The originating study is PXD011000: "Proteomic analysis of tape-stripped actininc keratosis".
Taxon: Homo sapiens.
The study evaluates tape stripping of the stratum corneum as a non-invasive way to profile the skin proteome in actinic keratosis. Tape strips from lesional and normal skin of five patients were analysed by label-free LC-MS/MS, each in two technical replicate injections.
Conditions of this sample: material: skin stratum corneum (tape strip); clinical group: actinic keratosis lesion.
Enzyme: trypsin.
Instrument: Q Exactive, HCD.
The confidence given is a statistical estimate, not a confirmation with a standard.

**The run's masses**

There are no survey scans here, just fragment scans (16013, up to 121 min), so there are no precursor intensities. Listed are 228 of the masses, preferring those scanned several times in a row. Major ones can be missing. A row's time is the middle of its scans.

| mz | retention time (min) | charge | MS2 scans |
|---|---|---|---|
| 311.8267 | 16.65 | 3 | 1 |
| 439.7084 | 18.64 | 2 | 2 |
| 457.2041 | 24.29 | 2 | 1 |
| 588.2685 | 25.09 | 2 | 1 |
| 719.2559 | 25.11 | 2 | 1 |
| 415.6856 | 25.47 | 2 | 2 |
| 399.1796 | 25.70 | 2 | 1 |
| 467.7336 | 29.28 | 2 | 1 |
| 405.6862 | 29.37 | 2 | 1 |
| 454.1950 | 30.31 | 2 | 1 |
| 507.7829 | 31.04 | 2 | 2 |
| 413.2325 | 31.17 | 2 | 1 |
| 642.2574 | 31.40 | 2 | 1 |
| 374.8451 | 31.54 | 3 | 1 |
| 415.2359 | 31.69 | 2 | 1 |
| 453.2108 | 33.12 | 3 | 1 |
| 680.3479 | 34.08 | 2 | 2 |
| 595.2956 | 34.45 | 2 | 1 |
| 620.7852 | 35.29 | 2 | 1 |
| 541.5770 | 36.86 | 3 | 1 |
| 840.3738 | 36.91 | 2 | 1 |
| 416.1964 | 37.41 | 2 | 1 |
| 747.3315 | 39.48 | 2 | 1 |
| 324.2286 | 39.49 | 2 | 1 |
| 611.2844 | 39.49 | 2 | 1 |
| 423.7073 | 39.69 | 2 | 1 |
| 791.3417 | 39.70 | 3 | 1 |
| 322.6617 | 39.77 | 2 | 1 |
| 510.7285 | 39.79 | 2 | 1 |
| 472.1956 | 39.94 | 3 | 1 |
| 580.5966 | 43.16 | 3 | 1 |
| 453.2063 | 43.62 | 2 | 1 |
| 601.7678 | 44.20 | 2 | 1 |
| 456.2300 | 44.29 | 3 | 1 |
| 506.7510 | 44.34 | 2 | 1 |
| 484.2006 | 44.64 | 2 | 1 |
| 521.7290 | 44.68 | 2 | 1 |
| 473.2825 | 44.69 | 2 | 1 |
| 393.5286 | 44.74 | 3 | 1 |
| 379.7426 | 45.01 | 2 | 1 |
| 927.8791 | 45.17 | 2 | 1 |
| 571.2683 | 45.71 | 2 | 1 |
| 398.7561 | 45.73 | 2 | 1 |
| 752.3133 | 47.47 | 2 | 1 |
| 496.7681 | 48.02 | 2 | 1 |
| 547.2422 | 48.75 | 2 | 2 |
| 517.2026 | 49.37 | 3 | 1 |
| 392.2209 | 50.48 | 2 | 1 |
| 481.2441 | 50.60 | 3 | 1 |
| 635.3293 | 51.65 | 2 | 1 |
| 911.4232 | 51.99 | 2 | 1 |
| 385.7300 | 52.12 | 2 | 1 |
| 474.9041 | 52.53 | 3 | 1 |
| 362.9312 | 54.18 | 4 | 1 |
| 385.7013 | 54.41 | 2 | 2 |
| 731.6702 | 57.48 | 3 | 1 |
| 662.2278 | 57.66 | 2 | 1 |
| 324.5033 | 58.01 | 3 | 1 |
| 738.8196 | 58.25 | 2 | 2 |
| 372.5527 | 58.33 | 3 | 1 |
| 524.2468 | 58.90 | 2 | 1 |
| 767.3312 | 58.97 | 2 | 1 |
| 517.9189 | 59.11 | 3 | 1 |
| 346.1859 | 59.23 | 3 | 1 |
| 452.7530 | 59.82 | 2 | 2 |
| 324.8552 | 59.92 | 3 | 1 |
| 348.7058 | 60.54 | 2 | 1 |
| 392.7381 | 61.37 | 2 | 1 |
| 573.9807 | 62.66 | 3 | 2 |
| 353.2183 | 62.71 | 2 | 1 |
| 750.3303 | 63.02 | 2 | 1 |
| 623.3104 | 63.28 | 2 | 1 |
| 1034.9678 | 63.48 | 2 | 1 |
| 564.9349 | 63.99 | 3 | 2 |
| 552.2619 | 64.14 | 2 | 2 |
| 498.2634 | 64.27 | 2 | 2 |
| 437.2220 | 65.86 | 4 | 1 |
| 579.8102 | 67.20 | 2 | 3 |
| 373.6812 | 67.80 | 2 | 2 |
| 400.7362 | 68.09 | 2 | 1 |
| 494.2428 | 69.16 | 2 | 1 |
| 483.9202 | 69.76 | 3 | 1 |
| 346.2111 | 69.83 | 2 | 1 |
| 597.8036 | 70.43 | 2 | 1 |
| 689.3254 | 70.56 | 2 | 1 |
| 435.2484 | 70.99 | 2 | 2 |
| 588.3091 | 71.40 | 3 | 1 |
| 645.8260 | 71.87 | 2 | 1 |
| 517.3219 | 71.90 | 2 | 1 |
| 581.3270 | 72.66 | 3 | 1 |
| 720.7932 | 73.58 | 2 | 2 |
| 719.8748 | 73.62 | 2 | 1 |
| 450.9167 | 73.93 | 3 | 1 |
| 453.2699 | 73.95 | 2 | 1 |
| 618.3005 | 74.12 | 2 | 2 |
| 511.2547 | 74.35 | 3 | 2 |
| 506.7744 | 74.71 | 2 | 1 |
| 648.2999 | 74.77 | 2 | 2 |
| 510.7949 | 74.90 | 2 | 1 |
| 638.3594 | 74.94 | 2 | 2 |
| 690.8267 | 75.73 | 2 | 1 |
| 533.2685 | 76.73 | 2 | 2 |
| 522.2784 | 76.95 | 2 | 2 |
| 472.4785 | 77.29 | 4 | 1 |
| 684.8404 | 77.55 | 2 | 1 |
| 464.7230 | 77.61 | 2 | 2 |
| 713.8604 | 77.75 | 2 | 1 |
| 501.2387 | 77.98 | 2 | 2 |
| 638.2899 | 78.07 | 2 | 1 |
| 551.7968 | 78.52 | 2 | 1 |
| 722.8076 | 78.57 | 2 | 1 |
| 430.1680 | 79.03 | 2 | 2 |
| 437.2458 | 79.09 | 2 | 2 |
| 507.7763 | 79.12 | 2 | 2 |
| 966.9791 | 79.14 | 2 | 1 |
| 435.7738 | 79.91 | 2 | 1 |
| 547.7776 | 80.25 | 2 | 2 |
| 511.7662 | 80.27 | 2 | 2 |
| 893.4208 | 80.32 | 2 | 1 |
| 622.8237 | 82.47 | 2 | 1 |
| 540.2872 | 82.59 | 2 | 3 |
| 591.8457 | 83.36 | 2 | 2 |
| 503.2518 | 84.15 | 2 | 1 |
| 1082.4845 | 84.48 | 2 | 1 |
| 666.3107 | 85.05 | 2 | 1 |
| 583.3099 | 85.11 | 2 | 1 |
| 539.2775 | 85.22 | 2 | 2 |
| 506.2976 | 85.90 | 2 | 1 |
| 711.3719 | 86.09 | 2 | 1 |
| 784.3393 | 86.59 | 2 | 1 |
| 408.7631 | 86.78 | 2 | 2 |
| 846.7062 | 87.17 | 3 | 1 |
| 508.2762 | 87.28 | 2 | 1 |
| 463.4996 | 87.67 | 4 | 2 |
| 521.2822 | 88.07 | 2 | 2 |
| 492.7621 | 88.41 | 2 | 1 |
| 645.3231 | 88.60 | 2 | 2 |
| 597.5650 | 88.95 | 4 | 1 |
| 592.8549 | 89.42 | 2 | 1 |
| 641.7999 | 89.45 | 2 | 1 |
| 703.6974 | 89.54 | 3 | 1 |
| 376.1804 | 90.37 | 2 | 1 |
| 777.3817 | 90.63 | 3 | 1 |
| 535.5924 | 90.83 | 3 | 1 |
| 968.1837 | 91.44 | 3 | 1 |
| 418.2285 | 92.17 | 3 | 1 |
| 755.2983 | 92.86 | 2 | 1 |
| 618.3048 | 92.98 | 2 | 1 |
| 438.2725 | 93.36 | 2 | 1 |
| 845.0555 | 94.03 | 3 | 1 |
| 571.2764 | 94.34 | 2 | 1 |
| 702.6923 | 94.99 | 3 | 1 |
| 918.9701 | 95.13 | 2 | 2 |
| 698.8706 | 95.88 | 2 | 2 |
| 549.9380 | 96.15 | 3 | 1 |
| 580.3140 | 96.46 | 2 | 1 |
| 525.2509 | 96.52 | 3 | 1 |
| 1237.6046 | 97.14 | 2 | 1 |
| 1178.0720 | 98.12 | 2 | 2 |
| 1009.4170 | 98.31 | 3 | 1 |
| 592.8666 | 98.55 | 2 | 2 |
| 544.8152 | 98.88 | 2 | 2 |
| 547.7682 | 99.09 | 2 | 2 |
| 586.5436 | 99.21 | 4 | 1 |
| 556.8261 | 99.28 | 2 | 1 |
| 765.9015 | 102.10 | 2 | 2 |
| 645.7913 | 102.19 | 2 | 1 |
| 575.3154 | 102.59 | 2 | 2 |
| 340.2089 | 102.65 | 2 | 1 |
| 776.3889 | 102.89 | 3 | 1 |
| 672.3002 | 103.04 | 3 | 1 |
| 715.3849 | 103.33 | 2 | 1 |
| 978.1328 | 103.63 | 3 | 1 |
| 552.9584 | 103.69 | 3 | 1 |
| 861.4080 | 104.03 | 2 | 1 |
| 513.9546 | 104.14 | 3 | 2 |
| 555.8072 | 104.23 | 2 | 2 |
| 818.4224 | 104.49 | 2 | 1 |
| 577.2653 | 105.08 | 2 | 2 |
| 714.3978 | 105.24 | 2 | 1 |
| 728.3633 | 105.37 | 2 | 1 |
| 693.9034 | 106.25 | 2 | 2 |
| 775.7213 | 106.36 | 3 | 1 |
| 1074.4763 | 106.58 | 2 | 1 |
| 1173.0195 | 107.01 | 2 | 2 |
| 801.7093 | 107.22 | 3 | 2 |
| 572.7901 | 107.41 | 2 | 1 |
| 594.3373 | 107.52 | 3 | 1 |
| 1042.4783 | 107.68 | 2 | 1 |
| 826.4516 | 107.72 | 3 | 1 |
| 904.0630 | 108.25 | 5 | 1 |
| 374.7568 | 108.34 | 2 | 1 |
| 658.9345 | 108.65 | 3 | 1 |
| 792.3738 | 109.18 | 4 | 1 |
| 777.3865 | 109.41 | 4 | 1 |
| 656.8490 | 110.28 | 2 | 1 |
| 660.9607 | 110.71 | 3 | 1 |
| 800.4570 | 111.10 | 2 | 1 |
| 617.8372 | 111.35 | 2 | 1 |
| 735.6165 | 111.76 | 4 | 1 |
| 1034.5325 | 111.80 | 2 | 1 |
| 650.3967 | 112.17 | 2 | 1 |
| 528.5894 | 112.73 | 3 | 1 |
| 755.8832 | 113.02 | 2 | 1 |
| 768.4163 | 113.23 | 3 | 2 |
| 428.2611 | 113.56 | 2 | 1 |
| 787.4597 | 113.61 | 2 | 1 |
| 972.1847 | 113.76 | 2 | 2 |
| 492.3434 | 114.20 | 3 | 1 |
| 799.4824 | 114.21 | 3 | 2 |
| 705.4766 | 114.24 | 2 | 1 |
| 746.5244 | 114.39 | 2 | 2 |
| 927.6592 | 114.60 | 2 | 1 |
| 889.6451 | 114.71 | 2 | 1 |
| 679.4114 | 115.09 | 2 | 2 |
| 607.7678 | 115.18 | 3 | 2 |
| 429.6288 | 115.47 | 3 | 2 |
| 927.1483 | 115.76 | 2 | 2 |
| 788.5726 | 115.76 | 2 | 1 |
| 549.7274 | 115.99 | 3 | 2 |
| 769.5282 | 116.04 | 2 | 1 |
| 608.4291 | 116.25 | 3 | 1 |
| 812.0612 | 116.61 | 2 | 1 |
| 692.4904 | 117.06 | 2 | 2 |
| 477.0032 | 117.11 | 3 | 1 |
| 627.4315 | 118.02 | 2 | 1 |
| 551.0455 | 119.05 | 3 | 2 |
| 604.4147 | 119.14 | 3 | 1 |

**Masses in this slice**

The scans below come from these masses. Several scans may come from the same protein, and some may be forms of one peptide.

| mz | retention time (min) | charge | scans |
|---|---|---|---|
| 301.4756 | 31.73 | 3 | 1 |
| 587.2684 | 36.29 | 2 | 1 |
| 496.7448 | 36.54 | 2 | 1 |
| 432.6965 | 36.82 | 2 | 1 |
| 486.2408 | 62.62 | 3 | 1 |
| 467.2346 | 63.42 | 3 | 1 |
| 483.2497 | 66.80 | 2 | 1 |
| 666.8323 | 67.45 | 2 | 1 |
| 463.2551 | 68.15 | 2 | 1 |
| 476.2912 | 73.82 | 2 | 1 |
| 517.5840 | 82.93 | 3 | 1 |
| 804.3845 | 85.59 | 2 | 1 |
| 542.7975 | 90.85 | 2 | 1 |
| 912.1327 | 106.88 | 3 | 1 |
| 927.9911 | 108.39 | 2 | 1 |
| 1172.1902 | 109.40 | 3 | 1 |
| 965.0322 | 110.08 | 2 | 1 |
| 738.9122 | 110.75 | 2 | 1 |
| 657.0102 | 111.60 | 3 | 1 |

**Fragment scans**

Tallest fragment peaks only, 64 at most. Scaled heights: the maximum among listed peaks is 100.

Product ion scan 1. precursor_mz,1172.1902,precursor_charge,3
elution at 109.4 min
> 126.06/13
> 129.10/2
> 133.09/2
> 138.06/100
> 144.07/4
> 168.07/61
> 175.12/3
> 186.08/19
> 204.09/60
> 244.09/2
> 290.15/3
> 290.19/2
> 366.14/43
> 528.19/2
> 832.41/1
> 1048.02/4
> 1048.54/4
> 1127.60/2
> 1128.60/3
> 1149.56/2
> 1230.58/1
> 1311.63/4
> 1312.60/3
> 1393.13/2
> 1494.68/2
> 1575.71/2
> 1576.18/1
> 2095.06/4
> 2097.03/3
Marked peaks:
| m/z | ion |
|---|---|
| 175.12 | y1 |
| 290.15 | y2 |
| 832.41 | y7 |
| 244.09 | b2 |
| 1127.60 | y10-H2O |
| 1128.60 | y10-NH3 |
| 138.06 | oxonium HexNAc fragment |
| 144.07 | oxonium HexNAc fragment |
| 168.07 | oxonium HexNAc-2H2O |
| 186.08 | oxonium HexNAc-H2O |
| 204.09 | oxonium HexNAc |
| 366.14 | oxonium HexHexNAc |
| 528.19 | oxonium Hex2HexNAc |
| 1048.02 | Y1^2 |
| 1149.56 | Y2^2 |
| 1230.58 | Y3^2 |
| 1311.63 | Y4^2 |
| 2095.06 | Y1 |
Interpretation: NELYN[+1622.5816]ITVLAIDKDDR (90%)
Source protein: Desmocollin-3 (DSC3, Q14574)

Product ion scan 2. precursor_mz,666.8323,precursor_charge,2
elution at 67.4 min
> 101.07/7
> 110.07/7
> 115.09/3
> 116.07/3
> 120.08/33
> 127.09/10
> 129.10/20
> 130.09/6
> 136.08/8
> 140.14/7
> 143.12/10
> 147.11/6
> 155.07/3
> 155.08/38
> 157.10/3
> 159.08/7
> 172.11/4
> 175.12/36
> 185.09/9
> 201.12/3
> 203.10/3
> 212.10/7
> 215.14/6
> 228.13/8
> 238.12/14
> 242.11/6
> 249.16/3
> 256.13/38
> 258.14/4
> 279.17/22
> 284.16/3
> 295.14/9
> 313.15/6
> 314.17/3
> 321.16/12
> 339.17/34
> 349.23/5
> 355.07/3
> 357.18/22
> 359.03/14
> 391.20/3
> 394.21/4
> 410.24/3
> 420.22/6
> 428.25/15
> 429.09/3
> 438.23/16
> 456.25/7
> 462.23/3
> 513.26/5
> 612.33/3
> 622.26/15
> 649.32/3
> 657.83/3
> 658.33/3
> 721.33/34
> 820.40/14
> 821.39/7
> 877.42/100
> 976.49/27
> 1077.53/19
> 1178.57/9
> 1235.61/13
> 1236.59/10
Marked peaks:
| m/z | ion |
|---|---|
| 175.12 | y1 |
| 391.20 | y3 |
| 462.23 | y4 |
| 622.26 | y5 |
| 721.33 | y6 |
| 820.40 | y7 |
| 877.42 | y8 |
| 976.49 | y9 |
| 1077.53 | y10 |
| 1178.57 | y11 |
| 1235.61 | y12 |
| 155.08 | b2 |
| 256.13 | b3 |
| 357.18 | b4 |
| 456.25 | b5 |
| 513.26 | b6 |
| 612.33 | b7 |
| 238.12 | b3-H2O |
| 339.17 | b4-H2O |
| 438.23 | b5-H2O |
| 127.09 | a2 |
| 228.13 | a3 |
| 428.25 | a5 |
| 657.83 | prec-H2O^2 |
| 658.33 | prec-NH3^2 |
| 129.10 | internal VG-CO |
| 157.10 | internal VG |
| 159.08 | internal GT |
| 185.09 | internal TT-H2O |
| 201.12 | internal TV |
| 203.10 | internal TT |
| 258.14 | internal TVG |
Interpretation: PGTTVGVVC[+57.0215]ATDR (99%)
Source protein: Desmocollin-3 (DSC3, Q14574)

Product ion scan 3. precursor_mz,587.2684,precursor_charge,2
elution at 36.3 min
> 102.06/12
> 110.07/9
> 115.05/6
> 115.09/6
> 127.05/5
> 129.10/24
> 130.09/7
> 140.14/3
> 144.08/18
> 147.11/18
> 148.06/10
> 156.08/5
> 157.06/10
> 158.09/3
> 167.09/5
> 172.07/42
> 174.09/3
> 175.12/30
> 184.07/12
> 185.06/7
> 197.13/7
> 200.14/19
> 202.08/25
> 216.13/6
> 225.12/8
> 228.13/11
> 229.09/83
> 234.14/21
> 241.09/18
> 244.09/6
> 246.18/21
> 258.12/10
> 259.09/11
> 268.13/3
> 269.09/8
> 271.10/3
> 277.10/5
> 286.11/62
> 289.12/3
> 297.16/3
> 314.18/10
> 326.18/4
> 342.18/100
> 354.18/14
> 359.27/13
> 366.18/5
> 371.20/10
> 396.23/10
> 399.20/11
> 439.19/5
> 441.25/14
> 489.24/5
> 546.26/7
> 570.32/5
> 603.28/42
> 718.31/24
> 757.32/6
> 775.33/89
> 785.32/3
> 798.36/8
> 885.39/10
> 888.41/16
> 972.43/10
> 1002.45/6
Marked peaks:
| m/z | ion |
|---|---|
| 175.12 | y1 |
| 489.24 | y5 |
| 546.26 | y6 |
| 603.28 | y7 |
| 718.31 | y8 |
| 775.33 | y9 |
| 888.41 | y10 |
| 1002.45 | y11 |
| 115.05 | b1 |
| 172.07 | b2 |
| 286.11 | b3 |
| 399.20 | b4 |
| 158.09 | y1-NH3 |
| 757.32 | y9-H2O |
| 269.09 | b3-NH3 |
| 439.19 | b5-NH3 |
| 144.08 | a2 |
| 258.12 | a3 |
| 371.20 | a4 |
| 342.18 | internal GNIG |
Interpretation: [+57.0215]-GGNIGDGGGAADR (85%)
Source protein: Transitional endoplasmic reticulum ATPase (VCP, P55072)

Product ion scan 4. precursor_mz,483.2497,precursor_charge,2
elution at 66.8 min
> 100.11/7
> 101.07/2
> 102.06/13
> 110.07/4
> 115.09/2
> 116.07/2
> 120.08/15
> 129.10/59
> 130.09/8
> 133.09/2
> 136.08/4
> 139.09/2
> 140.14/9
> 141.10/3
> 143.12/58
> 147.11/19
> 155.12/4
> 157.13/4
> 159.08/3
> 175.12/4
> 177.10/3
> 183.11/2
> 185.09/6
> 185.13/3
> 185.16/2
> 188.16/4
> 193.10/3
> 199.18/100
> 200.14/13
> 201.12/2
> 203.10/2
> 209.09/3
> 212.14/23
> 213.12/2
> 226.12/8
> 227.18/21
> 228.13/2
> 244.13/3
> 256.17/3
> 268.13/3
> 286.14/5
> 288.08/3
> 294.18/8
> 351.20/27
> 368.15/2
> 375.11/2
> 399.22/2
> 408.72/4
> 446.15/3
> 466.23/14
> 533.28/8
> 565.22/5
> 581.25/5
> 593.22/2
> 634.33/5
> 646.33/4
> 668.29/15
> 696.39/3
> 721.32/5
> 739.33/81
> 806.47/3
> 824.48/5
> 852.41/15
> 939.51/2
Marked peaks:
| m/z | ion |
|---|---|
| 147.11 | y1 |
| 294.18 | y2 |
| 351.20 | y3 |
| 466.23 | y4 |
| 581.25 | y5 |
| 668.29 | y6 |
| 739.33 | y7 |
| 852.41 | y8 |
| 227.18 | b2 |
| 129.10 | y1-H2O |
| 130.09 | y1-NH3 |
| 199.18 | a2 |
| 157.13 | internal IA-CO |
| 159.08 | internal AS |
| 185.13 | internal IA |
| 288.08 | internal DDG |
| 375.11 | internal SDDG |
| 120.08 | imm. F |
Interpretation: IIASDDGFK (99%)
Source protein: Galectin-7 (LGALS7, P47929)

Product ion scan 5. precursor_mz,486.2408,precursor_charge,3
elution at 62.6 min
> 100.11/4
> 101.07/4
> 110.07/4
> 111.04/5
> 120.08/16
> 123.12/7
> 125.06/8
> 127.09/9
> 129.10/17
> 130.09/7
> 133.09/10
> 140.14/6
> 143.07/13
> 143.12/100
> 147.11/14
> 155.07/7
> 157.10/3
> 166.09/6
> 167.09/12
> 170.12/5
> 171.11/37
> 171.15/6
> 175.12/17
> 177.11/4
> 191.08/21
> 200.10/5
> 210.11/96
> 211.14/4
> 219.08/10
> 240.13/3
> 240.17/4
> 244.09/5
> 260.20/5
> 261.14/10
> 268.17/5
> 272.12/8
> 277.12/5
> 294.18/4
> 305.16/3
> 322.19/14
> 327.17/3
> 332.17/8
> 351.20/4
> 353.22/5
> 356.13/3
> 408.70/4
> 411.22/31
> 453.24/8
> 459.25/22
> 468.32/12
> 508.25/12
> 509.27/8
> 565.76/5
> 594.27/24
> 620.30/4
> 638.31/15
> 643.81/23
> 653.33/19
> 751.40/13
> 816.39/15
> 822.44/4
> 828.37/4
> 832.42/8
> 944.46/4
Marked peaks:
| m/z | ion |
|---|---|
| 175.12 | y1 |
| 322.19 | y2 |
| 459.25 | y3 |
| 653.33 | y4 |
| 327.17 | y4^2 |
| 816.39 | y5 |
| 408.70 | y5^2 |
| 944.46 | y6 |
| 508.25 | y7^2 |
| 565.76 | y8^2 |
| 594.27 | y9^2 |
| 643.81 | y10^2 |
| 171.11 | b2 |
| 143.12 | a2 |
| 129.10 | internal VG-CO |
| 157.10 | internal VG |
| 200.10 | internal AQ |
| 244.09 | internal GDA |
| 272.12 | internal VGD |
| 101.07 | imm. Q |
| 110.07 | imm. H |
| 120.08 | imm. F |
Interpretation: AVVGDAQYH[+57.0215]HFR (75%)
Source protein: Galectin-7 (LGALS7, P47929), if the peptide is right

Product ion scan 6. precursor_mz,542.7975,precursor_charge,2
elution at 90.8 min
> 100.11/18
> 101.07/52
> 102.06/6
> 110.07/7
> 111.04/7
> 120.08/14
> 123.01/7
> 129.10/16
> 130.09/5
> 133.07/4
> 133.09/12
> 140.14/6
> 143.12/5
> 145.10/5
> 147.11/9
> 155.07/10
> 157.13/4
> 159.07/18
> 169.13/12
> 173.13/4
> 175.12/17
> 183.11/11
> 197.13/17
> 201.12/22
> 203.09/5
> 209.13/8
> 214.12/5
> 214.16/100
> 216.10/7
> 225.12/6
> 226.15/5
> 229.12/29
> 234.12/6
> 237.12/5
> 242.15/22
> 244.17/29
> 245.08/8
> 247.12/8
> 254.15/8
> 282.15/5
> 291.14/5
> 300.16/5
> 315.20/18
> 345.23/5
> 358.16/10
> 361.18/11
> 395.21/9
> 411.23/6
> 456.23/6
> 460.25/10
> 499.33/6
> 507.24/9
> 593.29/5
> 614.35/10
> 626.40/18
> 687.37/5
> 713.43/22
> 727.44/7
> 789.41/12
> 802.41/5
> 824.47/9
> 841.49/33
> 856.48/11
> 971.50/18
Marked peaks:
| m/z | ion |
|---|---|
| 147.11 | y1 |
| 244.17 | y2 |
| 315.20 | y3 |
| 499.33 | y5 |
| 614.35 | y6 |
| 727.44 | y7 |
| 856.48 | y8 |
| 971.50 | y9 |
| 229.12 | b2 |
| 358.16 | b3 |
| 129.10 | y1-H2O |
| 130.09 | y1-NH3 |
| 226.15 | y2-H2O |
| 201.12 | a2 |
| 300.16 | internal LDA |
| 102.06 | imm. E |
Interpretation: IDELDAIAPK (99%)
Source protein: Transitional endoplasmic reticulum ATPase (VCP, P55072)

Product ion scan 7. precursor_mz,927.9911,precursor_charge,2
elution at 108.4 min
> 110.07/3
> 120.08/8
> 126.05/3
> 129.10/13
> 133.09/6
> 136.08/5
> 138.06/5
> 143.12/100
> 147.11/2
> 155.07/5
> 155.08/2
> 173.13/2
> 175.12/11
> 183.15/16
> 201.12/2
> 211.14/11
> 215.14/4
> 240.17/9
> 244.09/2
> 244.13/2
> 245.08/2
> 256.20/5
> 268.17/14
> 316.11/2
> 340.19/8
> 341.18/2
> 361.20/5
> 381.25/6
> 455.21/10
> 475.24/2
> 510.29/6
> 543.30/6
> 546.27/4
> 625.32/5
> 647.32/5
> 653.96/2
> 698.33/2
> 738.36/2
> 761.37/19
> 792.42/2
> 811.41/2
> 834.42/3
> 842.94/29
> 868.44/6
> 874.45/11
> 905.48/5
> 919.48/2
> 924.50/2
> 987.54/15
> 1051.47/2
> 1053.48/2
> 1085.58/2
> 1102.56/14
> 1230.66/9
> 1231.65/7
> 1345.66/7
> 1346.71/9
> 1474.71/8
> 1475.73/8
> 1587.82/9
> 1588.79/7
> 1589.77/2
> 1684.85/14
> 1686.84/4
Marked peaks:
| m/z | ion |
|---|---|
| 175.12 | y1 |
| 361.20 | y2 |
| 475.24 | y3 |
| 546.27 | y4 |
| 647.32 | y5 |
| 761.37 | y6 |
| 874.45 | y7 |
| 987.54 | y8 |
| 1102.56 | y9 |
| 1230.66 | y10 |
| 1474.71 | y12 |
| 1587.82 | y13 |
| 1684.85 | y14 |
| 842.94 | y14^2 |
| 268.17 | b2 |
| 381.25 | b3 |
| 510.29 | b4 |
| 625.32 | b5 |
| 868.44 | b7 |
| 834.42 | y14-NH3^2 |
| 143.12 | a1 |
| 240.17 | a2 |
| 919.48 | prec-NH3^2 |
| 183.15 | internal PI-CO |
| 211.14 | internal PI |
| 244.13 | internal DK |
| 245.08 | internal ED |
| 340.19 | internal PIE |
| 455.21 | internal PIED |
| 698.33 | internal PIEDKD |
Interpretation: [+57.0215]-IPIEDKDLINTANWR (90%)
Source protein: Desmocollin-3 (DSC3, Q14574)

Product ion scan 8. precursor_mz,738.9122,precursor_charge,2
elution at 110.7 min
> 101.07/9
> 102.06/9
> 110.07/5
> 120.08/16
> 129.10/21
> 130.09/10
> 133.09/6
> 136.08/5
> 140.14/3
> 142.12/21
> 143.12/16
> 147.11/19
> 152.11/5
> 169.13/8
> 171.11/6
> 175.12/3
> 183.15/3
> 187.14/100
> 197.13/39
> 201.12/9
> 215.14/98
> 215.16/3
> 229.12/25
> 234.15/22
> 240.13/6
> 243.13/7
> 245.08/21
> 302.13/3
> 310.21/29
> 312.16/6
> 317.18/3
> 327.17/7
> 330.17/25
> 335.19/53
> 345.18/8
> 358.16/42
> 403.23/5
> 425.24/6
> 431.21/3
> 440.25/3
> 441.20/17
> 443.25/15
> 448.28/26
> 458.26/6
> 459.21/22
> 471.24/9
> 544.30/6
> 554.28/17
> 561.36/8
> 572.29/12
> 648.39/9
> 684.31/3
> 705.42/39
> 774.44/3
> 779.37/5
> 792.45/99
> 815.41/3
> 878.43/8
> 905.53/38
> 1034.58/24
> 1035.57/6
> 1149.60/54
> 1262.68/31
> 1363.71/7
Marked peaks:
| m/z | ion |
|---|---|
| 147.11 | y1 |
| 234.15 | y2 |
| 335.19 | y3 |
| 448.28 | y4 |
| 561.36 | y5 |
| 648.39 | y6 |
| 705.42 | y7 |
| 792.45 | y8 |
| 905.53 | y9 |
| 1034.58 | y10 |
| 1149.60 | y11 |
| 1262.68 | y12 |
| 215.14 | b2 |
| 443.25 | b4 |
| 572.29 | b5 |
| 129.10 | y1-H2O |
| 130.09 | y1-NH3 |
| 317.18 | y3-H2O |
| 774.44 | y8-H2O |
| 197.13 | b2-H2O |
| 310.21 | b3-H2O |
| 425.24 | b4-H2O |
| 554.28 | b5-H2O |
| 187.14 | a2 |
| 544.30 | a5 |
| 201.12 | internal IS |
| 229.12 | internal ID |
| 243.13 | internal EI |
| 245.08 | internal DE |
| 312.16 | internal TID-H2O |
| 330.17 | internal TID |
| 345.18 | internal ISGS |
| 358.16 | internal IDE |
| 459.21 | internal TIDE |
| 471.24 | internal IDEI |
| 102.06 | imm. E |
Interpretation: ITIDEISGSIITSK (99%)
Source protein: Desmocollin-3 (DSC3, Q14574)

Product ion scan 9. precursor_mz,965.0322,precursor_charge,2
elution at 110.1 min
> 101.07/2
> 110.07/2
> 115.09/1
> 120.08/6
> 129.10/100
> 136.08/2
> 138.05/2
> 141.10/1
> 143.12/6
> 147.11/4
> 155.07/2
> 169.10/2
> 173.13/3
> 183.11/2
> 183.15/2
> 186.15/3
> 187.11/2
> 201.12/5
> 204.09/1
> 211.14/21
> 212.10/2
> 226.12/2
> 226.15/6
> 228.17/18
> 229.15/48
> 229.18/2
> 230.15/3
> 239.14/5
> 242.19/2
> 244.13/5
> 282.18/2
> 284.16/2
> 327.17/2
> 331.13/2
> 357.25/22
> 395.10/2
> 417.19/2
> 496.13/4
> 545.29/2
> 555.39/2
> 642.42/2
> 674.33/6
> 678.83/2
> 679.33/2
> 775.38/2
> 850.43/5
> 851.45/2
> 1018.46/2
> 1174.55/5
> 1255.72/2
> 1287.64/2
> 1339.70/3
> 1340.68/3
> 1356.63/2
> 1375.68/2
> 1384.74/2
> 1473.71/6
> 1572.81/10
Marked peaks:
| m/z | ion |
|---|---|
| 229.15 | y2 |
| 357.25 | y3 |
| 555.39 | y5 |
| 642.42 | y6 |
| 1255.72 | y12 |
| 1384.74 | y13 |
| 201.12 | b2 |
| 417.19 | b4 |
| 545.29 | b5 |
| 674.33 | b6 |
| 775.38 | b7 |
| 1018.46 | b9 |
| 1174.55 | b11 |
| 1287.64 | b12 |
| 1473.71 | b14 |
| 1572.81 | b15 |
| 211.14 | y2-H2O |
| 183.11 | b2-H2O |
| 284.16 | b3-H2O |
| 678.83 | b13-H2O^2 |
| 679.33 | b13-NH3^2 |
| 173.13 | a2 |
Interpretation: ISTDKETNEGVLSVVKPL (99%)
Source protein: Desmocollin-3 (DSC3, Q14574)

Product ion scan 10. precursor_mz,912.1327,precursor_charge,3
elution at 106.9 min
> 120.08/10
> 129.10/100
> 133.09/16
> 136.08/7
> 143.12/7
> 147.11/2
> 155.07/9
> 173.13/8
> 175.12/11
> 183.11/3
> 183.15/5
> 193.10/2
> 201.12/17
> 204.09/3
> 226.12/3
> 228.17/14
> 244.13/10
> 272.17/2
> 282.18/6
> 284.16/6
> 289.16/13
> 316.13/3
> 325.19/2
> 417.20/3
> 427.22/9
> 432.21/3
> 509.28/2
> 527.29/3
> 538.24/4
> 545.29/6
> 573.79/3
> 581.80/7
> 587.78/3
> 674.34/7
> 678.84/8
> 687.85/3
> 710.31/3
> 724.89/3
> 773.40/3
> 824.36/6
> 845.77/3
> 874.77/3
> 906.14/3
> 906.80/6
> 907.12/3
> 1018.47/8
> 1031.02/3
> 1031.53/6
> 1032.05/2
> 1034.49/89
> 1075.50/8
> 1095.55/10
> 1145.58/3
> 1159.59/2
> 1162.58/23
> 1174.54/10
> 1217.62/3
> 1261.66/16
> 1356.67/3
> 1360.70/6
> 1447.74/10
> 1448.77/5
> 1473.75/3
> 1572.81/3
Compared with scan 9, the neutral mass is about 805.33 Da heavier. The peaks in common include that scan's b2, b4, b5, b6, b9, b11, b14 and b15. Shifted by that mass: that scan's y2 to 1034.49 (y8 here), y3 to 1162.58 (y9 here), y5 to 1360.70 (y11 here), y6 to 1447.74 (y12 here).
Marked peaks:
| m/z | ion |
|---|---|
| 175.12 | y1 |
| 289.16 | y2 |
| 710.31 | y5 |
| 824.36 | y6 |
| 1034.49 | y8 |
| 1162.58 | y9 |
| 581.80 | y9^2 |
| 1261.66 | y10 |
| 1360.70 | y11 |
| 1447.74 | y12 |
| 1031.02 | y18^2 |
| 1095.55 | y19^2 |
| 1159.59 | y20^2 |
| 201.12 | b2 |
| 417.20 | b4 |
| 545.29 | b5 |
| 674.34 | b6 |
| 1018.47 | b9 |
| 1075.50 | b10 |
| 538.24 | b10^2 |
| 1174.54 | b11 |
| 587.78 | b11^2 |
| 687.85 | b13^2 |
| 1473.75 | b14 |
| 1572.81 | b15 |
| 1145.58 | y9-NH3 |
| 183.11 | b2-H2O |
| 284.16 | b3-H2O |
| 527.29 | b5-H2O |
| 1356.67 | b13-H2O |
| 678.84 | b13-H2O^2 |
| 173.13 | a2 |
| 906.14 | prec-H2O^3 |
| 228.17 | internal VK |
| 244.13 | internal DK |
| 325.19 | internal PLN |
| 432.21 | internal STDK |
| 136.08 | imm. Y |
| 1031.53 | y18^2 iso1 |
Interpretation: ISTDKETNEGVLSVVKPLNYEENR (99%)
Source protein: Desmocollin-3 (DSC3, Q14574)

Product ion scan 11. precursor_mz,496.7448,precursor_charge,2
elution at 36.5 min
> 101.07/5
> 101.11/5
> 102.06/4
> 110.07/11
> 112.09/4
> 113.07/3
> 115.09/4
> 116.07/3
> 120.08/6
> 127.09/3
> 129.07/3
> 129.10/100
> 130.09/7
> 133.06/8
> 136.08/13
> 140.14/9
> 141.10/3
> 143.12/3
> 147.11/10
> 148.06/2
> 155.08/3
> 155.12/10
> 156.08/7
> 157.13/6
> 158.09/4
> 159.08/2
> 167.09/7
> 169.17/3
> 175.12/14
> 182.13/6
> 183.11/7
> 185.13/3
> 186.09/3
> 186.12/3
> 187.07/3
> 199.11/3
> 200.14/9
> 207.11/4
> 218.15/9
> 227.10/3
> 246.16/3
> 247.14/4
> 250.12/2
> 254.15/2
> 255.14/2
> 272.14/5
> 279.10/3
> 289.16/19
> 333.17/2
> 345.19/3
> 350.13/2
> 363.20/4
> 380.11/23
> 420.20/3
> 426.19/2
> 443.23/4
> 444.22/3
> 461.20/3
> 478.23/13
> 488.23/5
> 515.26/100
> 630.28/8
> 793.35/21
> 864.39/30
Marked peaks:
| m/z | ion |
|---|---|
| 175.12 | y1 |
| 289.16 | y2 |
| 515.26 | y4 |
| 630.28 | y5 |
| 793.35 | y6 |
| 864.39 | y7 |
| 200.14 | b2 |
| 363.20 | b3 |
| 478.23 | b4 |
| 158.09 | y1-NH3 |
| 272.14 | y2-NH3 |
| 182.13 | b2-H2O |
| 183.11 | b2-NH3 |
| 345.19 | b3-H2O |
| 461.20 | b4-NH3 |
| 101.11 | a1 |
| 488.23 | prec-NH3^2 |
| 199.11 | internal PE-CO |
| 227.10 | internal PE |
| 279.10 | internal YD |
| 350.13 | internal AYD |
| 102.06 | imm. E |
| 112.09 | imm. R-NH3 |
| 136.08 | imm. Y |
Interpretation: KAYDPENR (99%)
Source protein: Desmocollin-3 (DSC3, Q14574)

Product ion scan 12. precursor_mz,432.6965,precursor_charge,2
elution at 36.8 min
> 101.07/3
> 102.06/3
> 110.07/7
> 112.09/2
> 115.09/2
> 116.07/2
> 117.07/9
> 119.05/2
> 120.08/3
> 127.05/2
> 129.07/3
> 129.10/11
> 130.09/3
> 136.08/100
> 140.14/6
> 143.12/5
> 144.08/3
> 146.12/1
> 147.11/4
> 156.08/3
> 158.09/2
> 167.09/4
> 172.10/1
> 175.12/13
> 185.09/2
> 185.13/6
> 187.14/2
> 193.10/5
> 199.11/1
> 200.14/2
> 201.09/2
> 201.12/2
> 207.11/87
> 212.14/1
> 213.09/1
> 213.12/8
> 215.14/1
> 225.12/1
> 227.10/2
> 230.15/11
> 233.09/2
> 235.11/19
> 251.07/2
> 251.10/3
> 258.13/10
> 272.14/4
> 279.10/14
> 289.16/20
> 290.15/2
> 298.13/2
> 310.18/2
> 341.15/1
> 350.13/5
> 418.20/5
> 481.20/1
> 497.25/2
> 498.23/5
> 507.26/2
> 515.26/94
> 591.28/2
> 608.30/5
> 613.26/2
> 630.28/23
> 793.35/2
Relative to scan 11, this peptide measures about 128.10 Da lighter. Shared peaks include that scan's y1, y2, y4, y5 and y6. Moved by the same mass: scan 11's b3 to 235.11 (b2 here), b4 to 350.13 (b3 here).
Marked peaks:
| m/z | ion |
|---|---|
| 175.12 | y1 |
| 289.16 | y2 |
| 418.20 | y3 |
| 515.26 | y4 |
| 258.13 | y4^2 |
| 630.28 | y5 |
| 793.35 | y6 |
| 235.11 | b2 |
| 350.13 | b3 |
| 158.09 | y1-NH3 |
| 272.14 | y2-NH3 |
| 497.25 | y4-H2O |
| 498.23 | y4-NH3 |
| 613.26 | y5-NH3 |
| 207.11 | a2 |
| 185.09 | internal DP-CO |
| 199.11 | internal PE-CO |
| 213.09 | internal DP |
| 227.10 | internal PE |
| 251.10 | internal YD-CO |
| 279.10 | internal YD |
| 341.15 | internal PEN |
| 102.06 | imm. E |
| 112.09 | imm. R-NH3 |
| 136.08 | imm. Y |
Interpretation: AYDPENR (99%)
Source protein: Desmocollin-3 (DSC3, Q14574) (or a close relative)

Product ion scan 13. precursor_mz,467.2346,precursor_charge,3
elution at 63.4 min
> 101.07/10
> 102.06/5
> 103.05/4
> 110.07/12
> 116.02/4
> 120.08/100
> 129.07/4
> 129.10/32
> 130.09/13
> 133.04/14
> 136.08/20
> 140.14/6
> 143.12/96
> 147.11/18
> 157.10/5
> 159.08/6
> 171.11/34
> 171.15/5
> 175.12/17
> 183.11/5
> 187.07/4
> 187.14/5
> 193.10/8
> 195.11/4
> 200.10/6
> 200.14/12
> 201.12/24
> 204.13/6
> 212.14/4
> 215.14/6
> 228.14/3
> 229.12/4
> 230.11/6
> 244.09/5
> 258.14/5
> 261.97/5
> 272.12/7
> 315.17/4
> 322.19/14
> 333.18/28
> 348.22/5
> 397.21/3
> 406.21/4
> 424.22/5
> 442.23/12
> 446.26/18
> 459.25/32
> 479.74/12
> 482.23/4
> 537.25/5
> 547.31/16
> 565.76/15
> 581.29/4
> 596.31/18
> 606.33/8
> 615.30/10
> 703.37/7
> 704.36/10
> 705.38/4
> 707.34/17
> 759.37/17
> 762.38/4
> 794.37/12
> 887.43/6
Marked peaks:
| m/z | ion |
|---|---|
| 175.12 | y1 |
| 322.19 | y2 |
| 459.25 | y3 |
| 596.31 | y4 |
| 759.37 | y5 |
| 887.43 | y6 |
| 479.74 | y7^2 |
| 537.25 | y8^2 |
| 565.76 | y9^2 |
| 615.30 | y10^2 |
| 171.11 | b2 |
| 442.23 | b5 |
| 424.22 | b5-H2O |
| 143.12 | a2 |
| 129.10 | internal VG-CO |
| 157.10 | internal VG |
| 159.08 | internal DA-CO |
| 187.07 | internal DA |
| 200.10 | internal AQ |
| 244.09 | internal GDA |
| 272.12 | internal VGD |
| 101.07 | imm. Q |
| 110.07 | imm. H |
| 120.08 | imm. F |
| 136.08 | imm. Y |
Interpretation: AVVGDAQYHHFR (99%)
Source protein: Galectin-7 (LGALS7, P47929)

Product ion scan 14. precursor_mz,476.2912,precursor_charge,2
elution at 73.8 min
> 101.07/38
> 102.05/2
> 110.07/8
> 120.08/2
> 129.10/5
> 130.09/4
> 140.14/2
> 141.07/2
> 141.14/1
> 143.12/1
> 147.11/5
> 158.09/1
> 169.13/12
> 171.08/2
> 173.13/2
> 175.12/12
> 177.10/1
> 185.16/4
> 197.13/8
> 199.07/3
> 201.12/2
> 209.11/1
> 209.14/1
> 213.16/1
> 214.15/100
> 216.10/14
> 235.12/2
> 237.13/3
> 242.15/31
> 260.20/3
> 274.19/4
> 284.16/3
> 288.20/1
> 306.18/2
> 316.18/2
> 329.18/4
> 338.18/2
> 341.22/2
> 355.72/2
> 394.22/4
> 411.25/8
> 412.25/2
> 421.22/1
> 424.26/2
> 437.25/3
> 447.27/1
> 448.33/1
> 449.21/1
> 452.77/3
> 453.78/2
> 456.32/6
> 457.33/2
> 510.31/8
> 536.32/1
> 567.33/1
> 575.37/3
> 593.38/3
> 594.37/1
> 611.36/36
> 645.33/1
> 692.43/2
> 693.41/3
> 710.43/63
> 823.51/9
Marked peaks:
| m/z | ion |
|---|---|
| 175.12 | y1 |
| 274.19 | y2 |
| 411.25 | y3 |
| 510.31 | y4 |
| 611.36 | y5 |
| 306.18 | y5^2 |
| 710.43 | y6 |
| 355.72 | y6^2 |
| 823.51 | y7 |
| 242.15 | b2 |
| 341.22 | b3 |
| 158.09 | y1-NH3 |
| 394.22 | y3-NH3 |
| 693.41 | y6-NH3 |
| 424.26 | b4-H2O |
| 101.07 | a1 |
| 214.15 | a2 |
| 173.13 | internal VT-CO |
| 185.16 | internal LV-CO |
| 201.12 | internal VT |
| 209.14 | internal VH-CO |
| 213.16 | internal LV |
| 237.13 | internal VH |
| 338.18 | internal TVH |
| 437.25 | internal VTVH |
| 110.07 | imm. H |
Interpretation: [+57.0215]-ALVTVHVR (80%)
Source protein: Desmocollin-3 (DSC3, Q14574), if the peptide is right

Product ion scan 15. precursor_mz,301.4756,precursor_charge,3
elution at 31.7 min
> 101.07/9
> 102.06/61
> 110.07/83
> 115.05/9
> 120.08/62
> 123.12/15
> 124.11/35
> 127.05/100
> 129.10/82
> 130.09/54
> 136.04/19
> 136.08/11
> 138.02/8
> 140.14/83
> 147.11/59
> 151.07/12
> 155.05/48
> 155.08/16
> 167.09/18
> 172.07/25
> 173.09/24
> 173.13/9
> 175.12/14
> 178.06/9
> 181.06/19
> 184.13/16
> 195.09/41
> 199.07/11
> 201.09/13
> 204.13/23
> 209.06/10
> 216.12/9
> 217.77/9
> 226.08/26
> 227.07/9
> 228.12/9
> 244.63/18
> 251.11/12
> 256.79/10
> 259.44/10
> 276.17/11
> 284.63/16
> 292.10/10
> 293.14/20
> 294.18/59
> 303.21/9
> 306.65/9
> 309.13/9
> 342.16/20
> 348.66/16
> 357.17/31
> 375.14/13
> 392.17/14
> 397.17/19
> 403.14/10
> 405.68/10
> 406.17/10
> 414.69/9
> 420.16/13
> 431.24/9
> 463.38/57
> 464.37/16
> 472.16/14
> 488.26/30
Marked peaks:
| m/z | ion |
|---|---|
| 147.11 | y1 |
| 294.18 | y2 |
| 431.24 | y3 |
| 216.12 | y3^2 |
| 488.26 | y4 |
| 244.63 | y4^2 |
| 172.07 | b2 |
| 129.10 | y1-H2O |
| 130.09 | y1-NH3 |
| 276.17 | y2-H2O |
| 293.14 | y5-NH3^2 |
| 357.17 | y6-H2O^2 |
| 414.69 | y7-NH3^2 |
| 155.05 | b2-NH3 |
| 309.13 | internal NGH |
| 342.16 | internal GHF |
| 102.06 | imm. E |
| 110.07 | imm. H |
| 120.08 | imm. F |
Interpretation: GNENGHFK (95%)
Source protein: Desmocollin-3 (DSC3, Q14574)

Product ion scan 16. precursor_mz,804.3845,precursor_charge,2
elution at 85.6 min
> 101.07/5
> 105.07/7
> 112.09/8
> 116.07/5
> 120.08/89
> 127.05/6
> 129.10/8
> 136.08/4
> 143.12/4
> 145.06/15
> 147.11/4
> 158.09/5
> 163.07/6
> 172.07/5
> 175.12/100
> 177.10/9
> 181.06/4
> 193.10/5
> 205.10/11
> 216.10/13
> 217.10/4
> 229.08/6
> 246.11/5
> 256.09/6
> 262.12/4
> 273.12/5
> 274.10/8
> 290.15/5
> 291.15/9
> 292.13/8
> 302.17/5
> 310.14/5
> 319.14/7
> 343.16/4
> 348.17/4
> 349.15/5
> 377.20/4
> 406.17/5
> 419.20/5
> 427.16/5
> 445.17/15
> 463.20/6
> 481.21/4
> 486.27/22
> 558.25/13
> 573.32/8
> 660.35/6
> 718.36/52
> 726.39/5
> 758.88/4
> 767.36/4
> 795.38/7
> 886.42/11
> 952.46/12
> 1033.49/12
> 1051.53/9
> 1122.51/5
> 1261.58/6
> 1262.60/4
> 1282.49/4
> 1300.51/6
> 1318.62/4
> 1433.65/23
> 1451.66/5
Marked peaks:
| m/z | ion |
|---|---|
| 175.12 | y1 |
| 290.15 | y2 |
| 486.27 | y4 |
| 718.36 | y12^2 |
| 274.10 | b2 |
| 445.17 | b4 |
| 558.25 | b5 |
| 1122.51 | b9 |
| 1318.62 | b11 |
| 1433.65 | b12 |
| 158.09 | y1-NH3 |
| 273.12 | y2-NH3 |
| 726.39 | y6-NH3 |
| 886.42 | y7-NH3 |
| 1033.49 | y8-NH3 |
| 256.09 | b2-H2O |
| 427.16 | b4-H2O |
| 145.06 | a1 |
| 246.11 | a2 |
| 795.38 | prec-H2O^2 |
| 172.07 | internal GN |
| 112.09 | imm. R-NH3 |
| 120.08 | imm. F |
Interpretation: [+57.0215]-DTGNLFC[+57.0215]TRPVDR (85%)
Source protein: Desmocollin-3 (DSC3, Q14574)

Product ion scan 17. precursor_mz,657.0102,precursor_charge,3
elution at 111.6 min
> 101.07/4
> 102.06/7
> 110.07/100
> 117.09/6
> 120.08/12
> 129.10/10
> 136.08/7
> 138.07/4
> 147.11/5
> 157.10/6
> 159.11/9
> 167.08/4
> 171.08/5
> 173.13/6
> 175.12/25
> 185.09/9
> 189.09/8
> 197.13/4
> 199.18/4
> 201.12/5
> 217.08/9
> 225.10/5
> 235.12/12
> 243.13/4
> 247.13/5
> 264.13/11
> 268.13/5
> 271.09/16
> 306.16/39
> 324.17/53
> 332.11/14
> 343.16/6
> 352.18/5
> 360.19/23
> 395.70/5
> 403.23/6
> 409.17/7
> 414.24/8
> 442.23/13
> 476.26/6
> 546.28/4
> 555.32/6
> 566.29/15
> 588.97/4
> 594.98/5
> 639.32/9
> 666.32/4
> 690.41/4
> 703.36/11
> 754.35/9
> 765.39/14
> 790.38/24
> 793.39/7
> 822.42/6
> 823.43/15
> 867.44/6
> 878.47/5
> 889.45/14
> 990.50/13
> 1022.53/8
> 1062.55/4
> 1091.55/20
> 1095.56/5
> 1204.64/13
Marked peaks:
| m/z | ion |
|---|---|
| 175.12 | y1 |
| 403.23 | y3 |
| 566.29 | y4 |
| 703.36 | y5 |
| 352.18 | y5^2 |
| 790.38 | y6 |
| 395.70 | y6^2 |
| 889.45 | y7 |
| 990.50 | y8 |
| 1091.55 | y9 |
| 546.28 | y9^2 |
| 1204.64 | y10 |
| 823.43 | y15^2 |
| 594.98 | y16^3 |
| 324.17 | b3 |
| 666.32 | b7 |
| 765.39 | b8 |
| 878.47 | b9 |
| 306.16 | b3-H2O |
| 1062.55 | b11-H2O |
| 159.11 | a2 |
| 129.10 | internal GV-CO |
| 157.10 | internal GV |
| 167.08 | internal PS-H2O |
| 171.08 | internal ST-H2O |
| 173.13 | internal TV-CO |
| 185.09 | internal PS |
| 189.09 | internal ST |
| 201.12 | internal TV |
| 225.10 | internal SH |
| 235.12 | internal HP |
| 343.16 | internal PSTG |
| 442.23 | internal PSTGV |
| 555.32 | internal PSTGVI |
| 110.07 | imm. H |
| 136.08 | imm. Y |
Interpretation: SVHPSTGVITTVSHYLDR (99%)
Source protein: Desmocollin-3 (DSC3, Q14574)

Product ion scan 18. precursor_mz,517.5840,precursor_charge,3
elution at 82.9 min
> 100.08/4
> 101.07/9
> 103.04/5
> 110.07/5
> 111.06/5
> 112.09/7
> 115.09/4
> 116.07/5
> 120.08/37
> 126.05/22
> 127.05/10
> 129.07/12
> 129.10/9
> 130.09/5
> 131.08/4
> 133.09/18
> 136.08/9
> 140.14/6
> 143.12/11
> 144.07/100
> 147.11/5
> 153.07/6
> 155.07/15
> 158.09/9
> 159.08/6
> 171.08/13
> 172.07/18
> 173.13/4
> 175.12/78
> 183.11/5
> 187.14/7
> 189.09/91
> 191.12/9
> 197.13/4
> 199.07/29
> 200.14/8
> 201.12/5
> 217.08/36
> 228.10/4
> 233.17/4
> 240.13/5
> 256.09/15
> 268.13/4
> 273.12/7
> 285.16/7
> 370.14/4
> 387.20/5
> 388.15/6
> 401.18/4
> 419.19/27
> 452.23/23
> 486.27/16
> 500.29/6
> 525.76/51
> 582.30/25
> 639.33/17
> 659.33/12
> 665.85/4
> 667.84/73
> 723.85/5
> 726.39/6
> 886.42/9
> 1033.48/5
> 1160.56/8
Relative to scan 16, the neutral mass is about 57.02 Da lighter. Shared peaks include scan 16's y1 and y4. Moved by the same mass: that scan's b2 to 217.08, b4 to 388.15.
Marked peaks:
| m/z | ion |
|---|---|
| 175.12 | y1 |
| 486.27 | y4 |
| 452.23 | y7^2 |
| 525.76 | y8^2 |
| 582.30 | y9^2 |
| 639.33 | y10^2 |
| 667.84 | y11^2 |
| 217.08 | b2 |
| 388.15 | b4 |
| 158.09 | y1-NH3 |
| 273.12 | y2-NH3 |
| 726.39 | y6-NH3 |
| 886.42 | y7-NH3 |
| 1033.48 | y8-NH3 |
| 659.33 | y11-NH3^2 |
| 199.07 | b2-H2O |
| 256.09 | b3-H2O |
| 370.14 | b4-H2O |
| 189.09 | a2 |
| 131.08 | internal TG-CO |
| 159.08 | internal TG |
| 172.07 | internal GN |
| 197.13 | internal PV |
| 285.16 | internal GNL |
| 112.09 | imm. R-NH3 |
| 120.08 | imm. F |
Interpretation: DTGNLFC[+57.0215]TRPVDR (99%)
Source protein: Desmocollin-3 (DSC3, Q14574)

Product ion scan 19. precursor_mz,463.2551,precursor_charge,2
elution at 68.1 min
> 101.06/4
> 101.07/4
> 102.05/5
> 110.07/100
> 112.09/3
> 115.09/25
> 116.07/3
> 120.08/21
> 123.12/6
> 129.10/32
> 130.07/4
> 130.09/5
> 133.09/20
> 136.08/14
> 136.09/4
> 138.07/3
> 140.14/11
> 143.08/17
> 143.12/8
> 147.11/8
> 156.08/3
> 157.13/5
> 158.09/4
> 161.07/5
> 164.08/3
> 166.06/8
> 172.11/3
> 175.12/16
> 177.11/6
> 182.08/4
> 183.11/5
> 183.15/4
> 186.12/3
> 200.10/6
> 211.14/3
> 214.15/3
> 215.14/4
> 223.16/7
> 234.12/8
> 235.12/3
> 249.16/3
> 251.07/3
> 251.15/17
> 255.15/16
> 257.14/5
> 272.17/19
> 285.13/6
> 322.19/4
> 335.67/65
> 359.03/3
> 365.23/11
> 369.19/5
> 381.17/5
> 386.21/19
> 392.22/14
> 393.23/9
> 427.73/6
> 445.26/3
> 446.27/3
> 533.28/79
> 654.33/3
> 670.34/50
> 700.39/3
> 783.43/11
Marked peaks:
| m/z | ion |
|---|---|
| 175.12 | y1 |
| 272.17 | y2 |
| 386.21 | y3 |
| 533.28 | y4 |
| 670.34 | y5 |
| 335.67 | y5^2 |
| 783.43 | y6 |
| 392.22 | y6^2 |
| 427.73 | y7^2 |
| 143.08 | b2 |
| 393.23 | b4 |
| 158.09 | y1-NH3 |
| 255.15 | y2-NH3 |
| 369.19 | y3-NH3 |
| 115.09 | a2 |
| 365.23 | a4 |
| 223.16 | internal LH-CO |
| 251.15 | internal LH |
| 257.14 | internal HF-CO |
| 285.13 | internal HF |
| 322.19 | internal ALH |
| 110.07 | imm. H |
| 112.09 | imm. R-NH3 |
| 120.08 | imm. F |
Interpretation: AALHFNPR (99%)
Source protein: Galectin-7 (LGALS7, P47929)

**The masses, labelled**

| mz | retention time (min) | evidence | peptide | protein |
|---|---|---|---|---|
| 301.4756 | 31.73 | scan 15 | GNENGHFK | DSC3 |
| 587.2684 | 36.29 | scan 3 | [+57.0215]-GGNIGDGGGAADR | VCP |
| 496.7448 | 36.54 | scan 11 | KAYDPENR | DSC3 |
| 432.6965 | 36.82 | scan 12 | AYDPENR | DSC3 (or a close relative) |
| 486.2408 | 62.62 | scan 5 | AVVGDAQYH[+57.0215]HFR (uncertain) | LGALS7, if the peptide is right |
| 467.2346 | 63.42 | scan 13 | AVVGDAQYHHFR | LGALS7 |
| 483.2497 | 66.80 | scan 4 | IIASDDGFK | LGALS7 |
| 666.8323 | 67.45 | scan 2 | PGTTVGVVC[+57.0215]ATDR | DSC3 |
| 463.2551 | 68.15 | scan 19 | AALHFNPR | LGALS7 |
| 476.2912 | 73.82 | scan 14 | [+57.0215]-ALVTVHVR (uncertain) | DSC3, if the peptide is right |
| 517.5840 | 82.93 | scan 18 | DTGNLFC[+57.0215]TRPVDR | DSC3 |
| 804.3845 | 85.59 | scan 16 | [+57.0215]-DTGNLFC[+57.0215]TRPVDR | DSC3 |
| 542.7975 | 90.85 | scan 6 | IDELDAIAPK | VCP |
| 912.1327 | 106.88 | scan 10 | ISTDKETNEGVLSVVKPLNYEENR | DSC3 |
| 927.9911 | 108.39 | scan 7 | [+57.0215]-IPIEDKDLINTANWR | DSC3 |
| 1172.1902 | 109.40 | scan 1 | NELYN[+1622.5816]ITVLAIDKDDR | DSC3 |
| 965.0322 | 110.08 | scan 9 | ISTDKETNEGVLSVVKPL | DSC3 |
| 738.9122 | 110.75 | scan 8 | ITIDEISGSIITSK | DSC3 |
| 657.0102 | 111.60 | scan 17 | SVHPSTGVITTVSHYLDR | DSC3 |

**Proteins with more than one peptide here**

- Scans 1, 2, 7, 8, 9, 10, 11, 12, 15, 16, 17 and 18: 11 peptides of Desmocollin-3 (DSC3, Q14574). These scans cover residues 191-203, 258-270, 296-313, 376-390, 398-429, 494-501, 518-531 and 542-557 of its 896 residues. 1 of the peptides could also come from a close relative. Scan 14 may belong here too.
- Scans 3 and 6: 2 peptides of Transitional endoplasmic reticulum ATPase (VCP, P55072). These scans cover residues 303-312 and 587-599 of its 806 residues.
- Scans 4, 13 and 19: 3 peptides of Galectin-7 (LGALS7, P47929). These scans cover residues 47-54 and 91-111 of its 136 residues. Scan 5 may belong here too.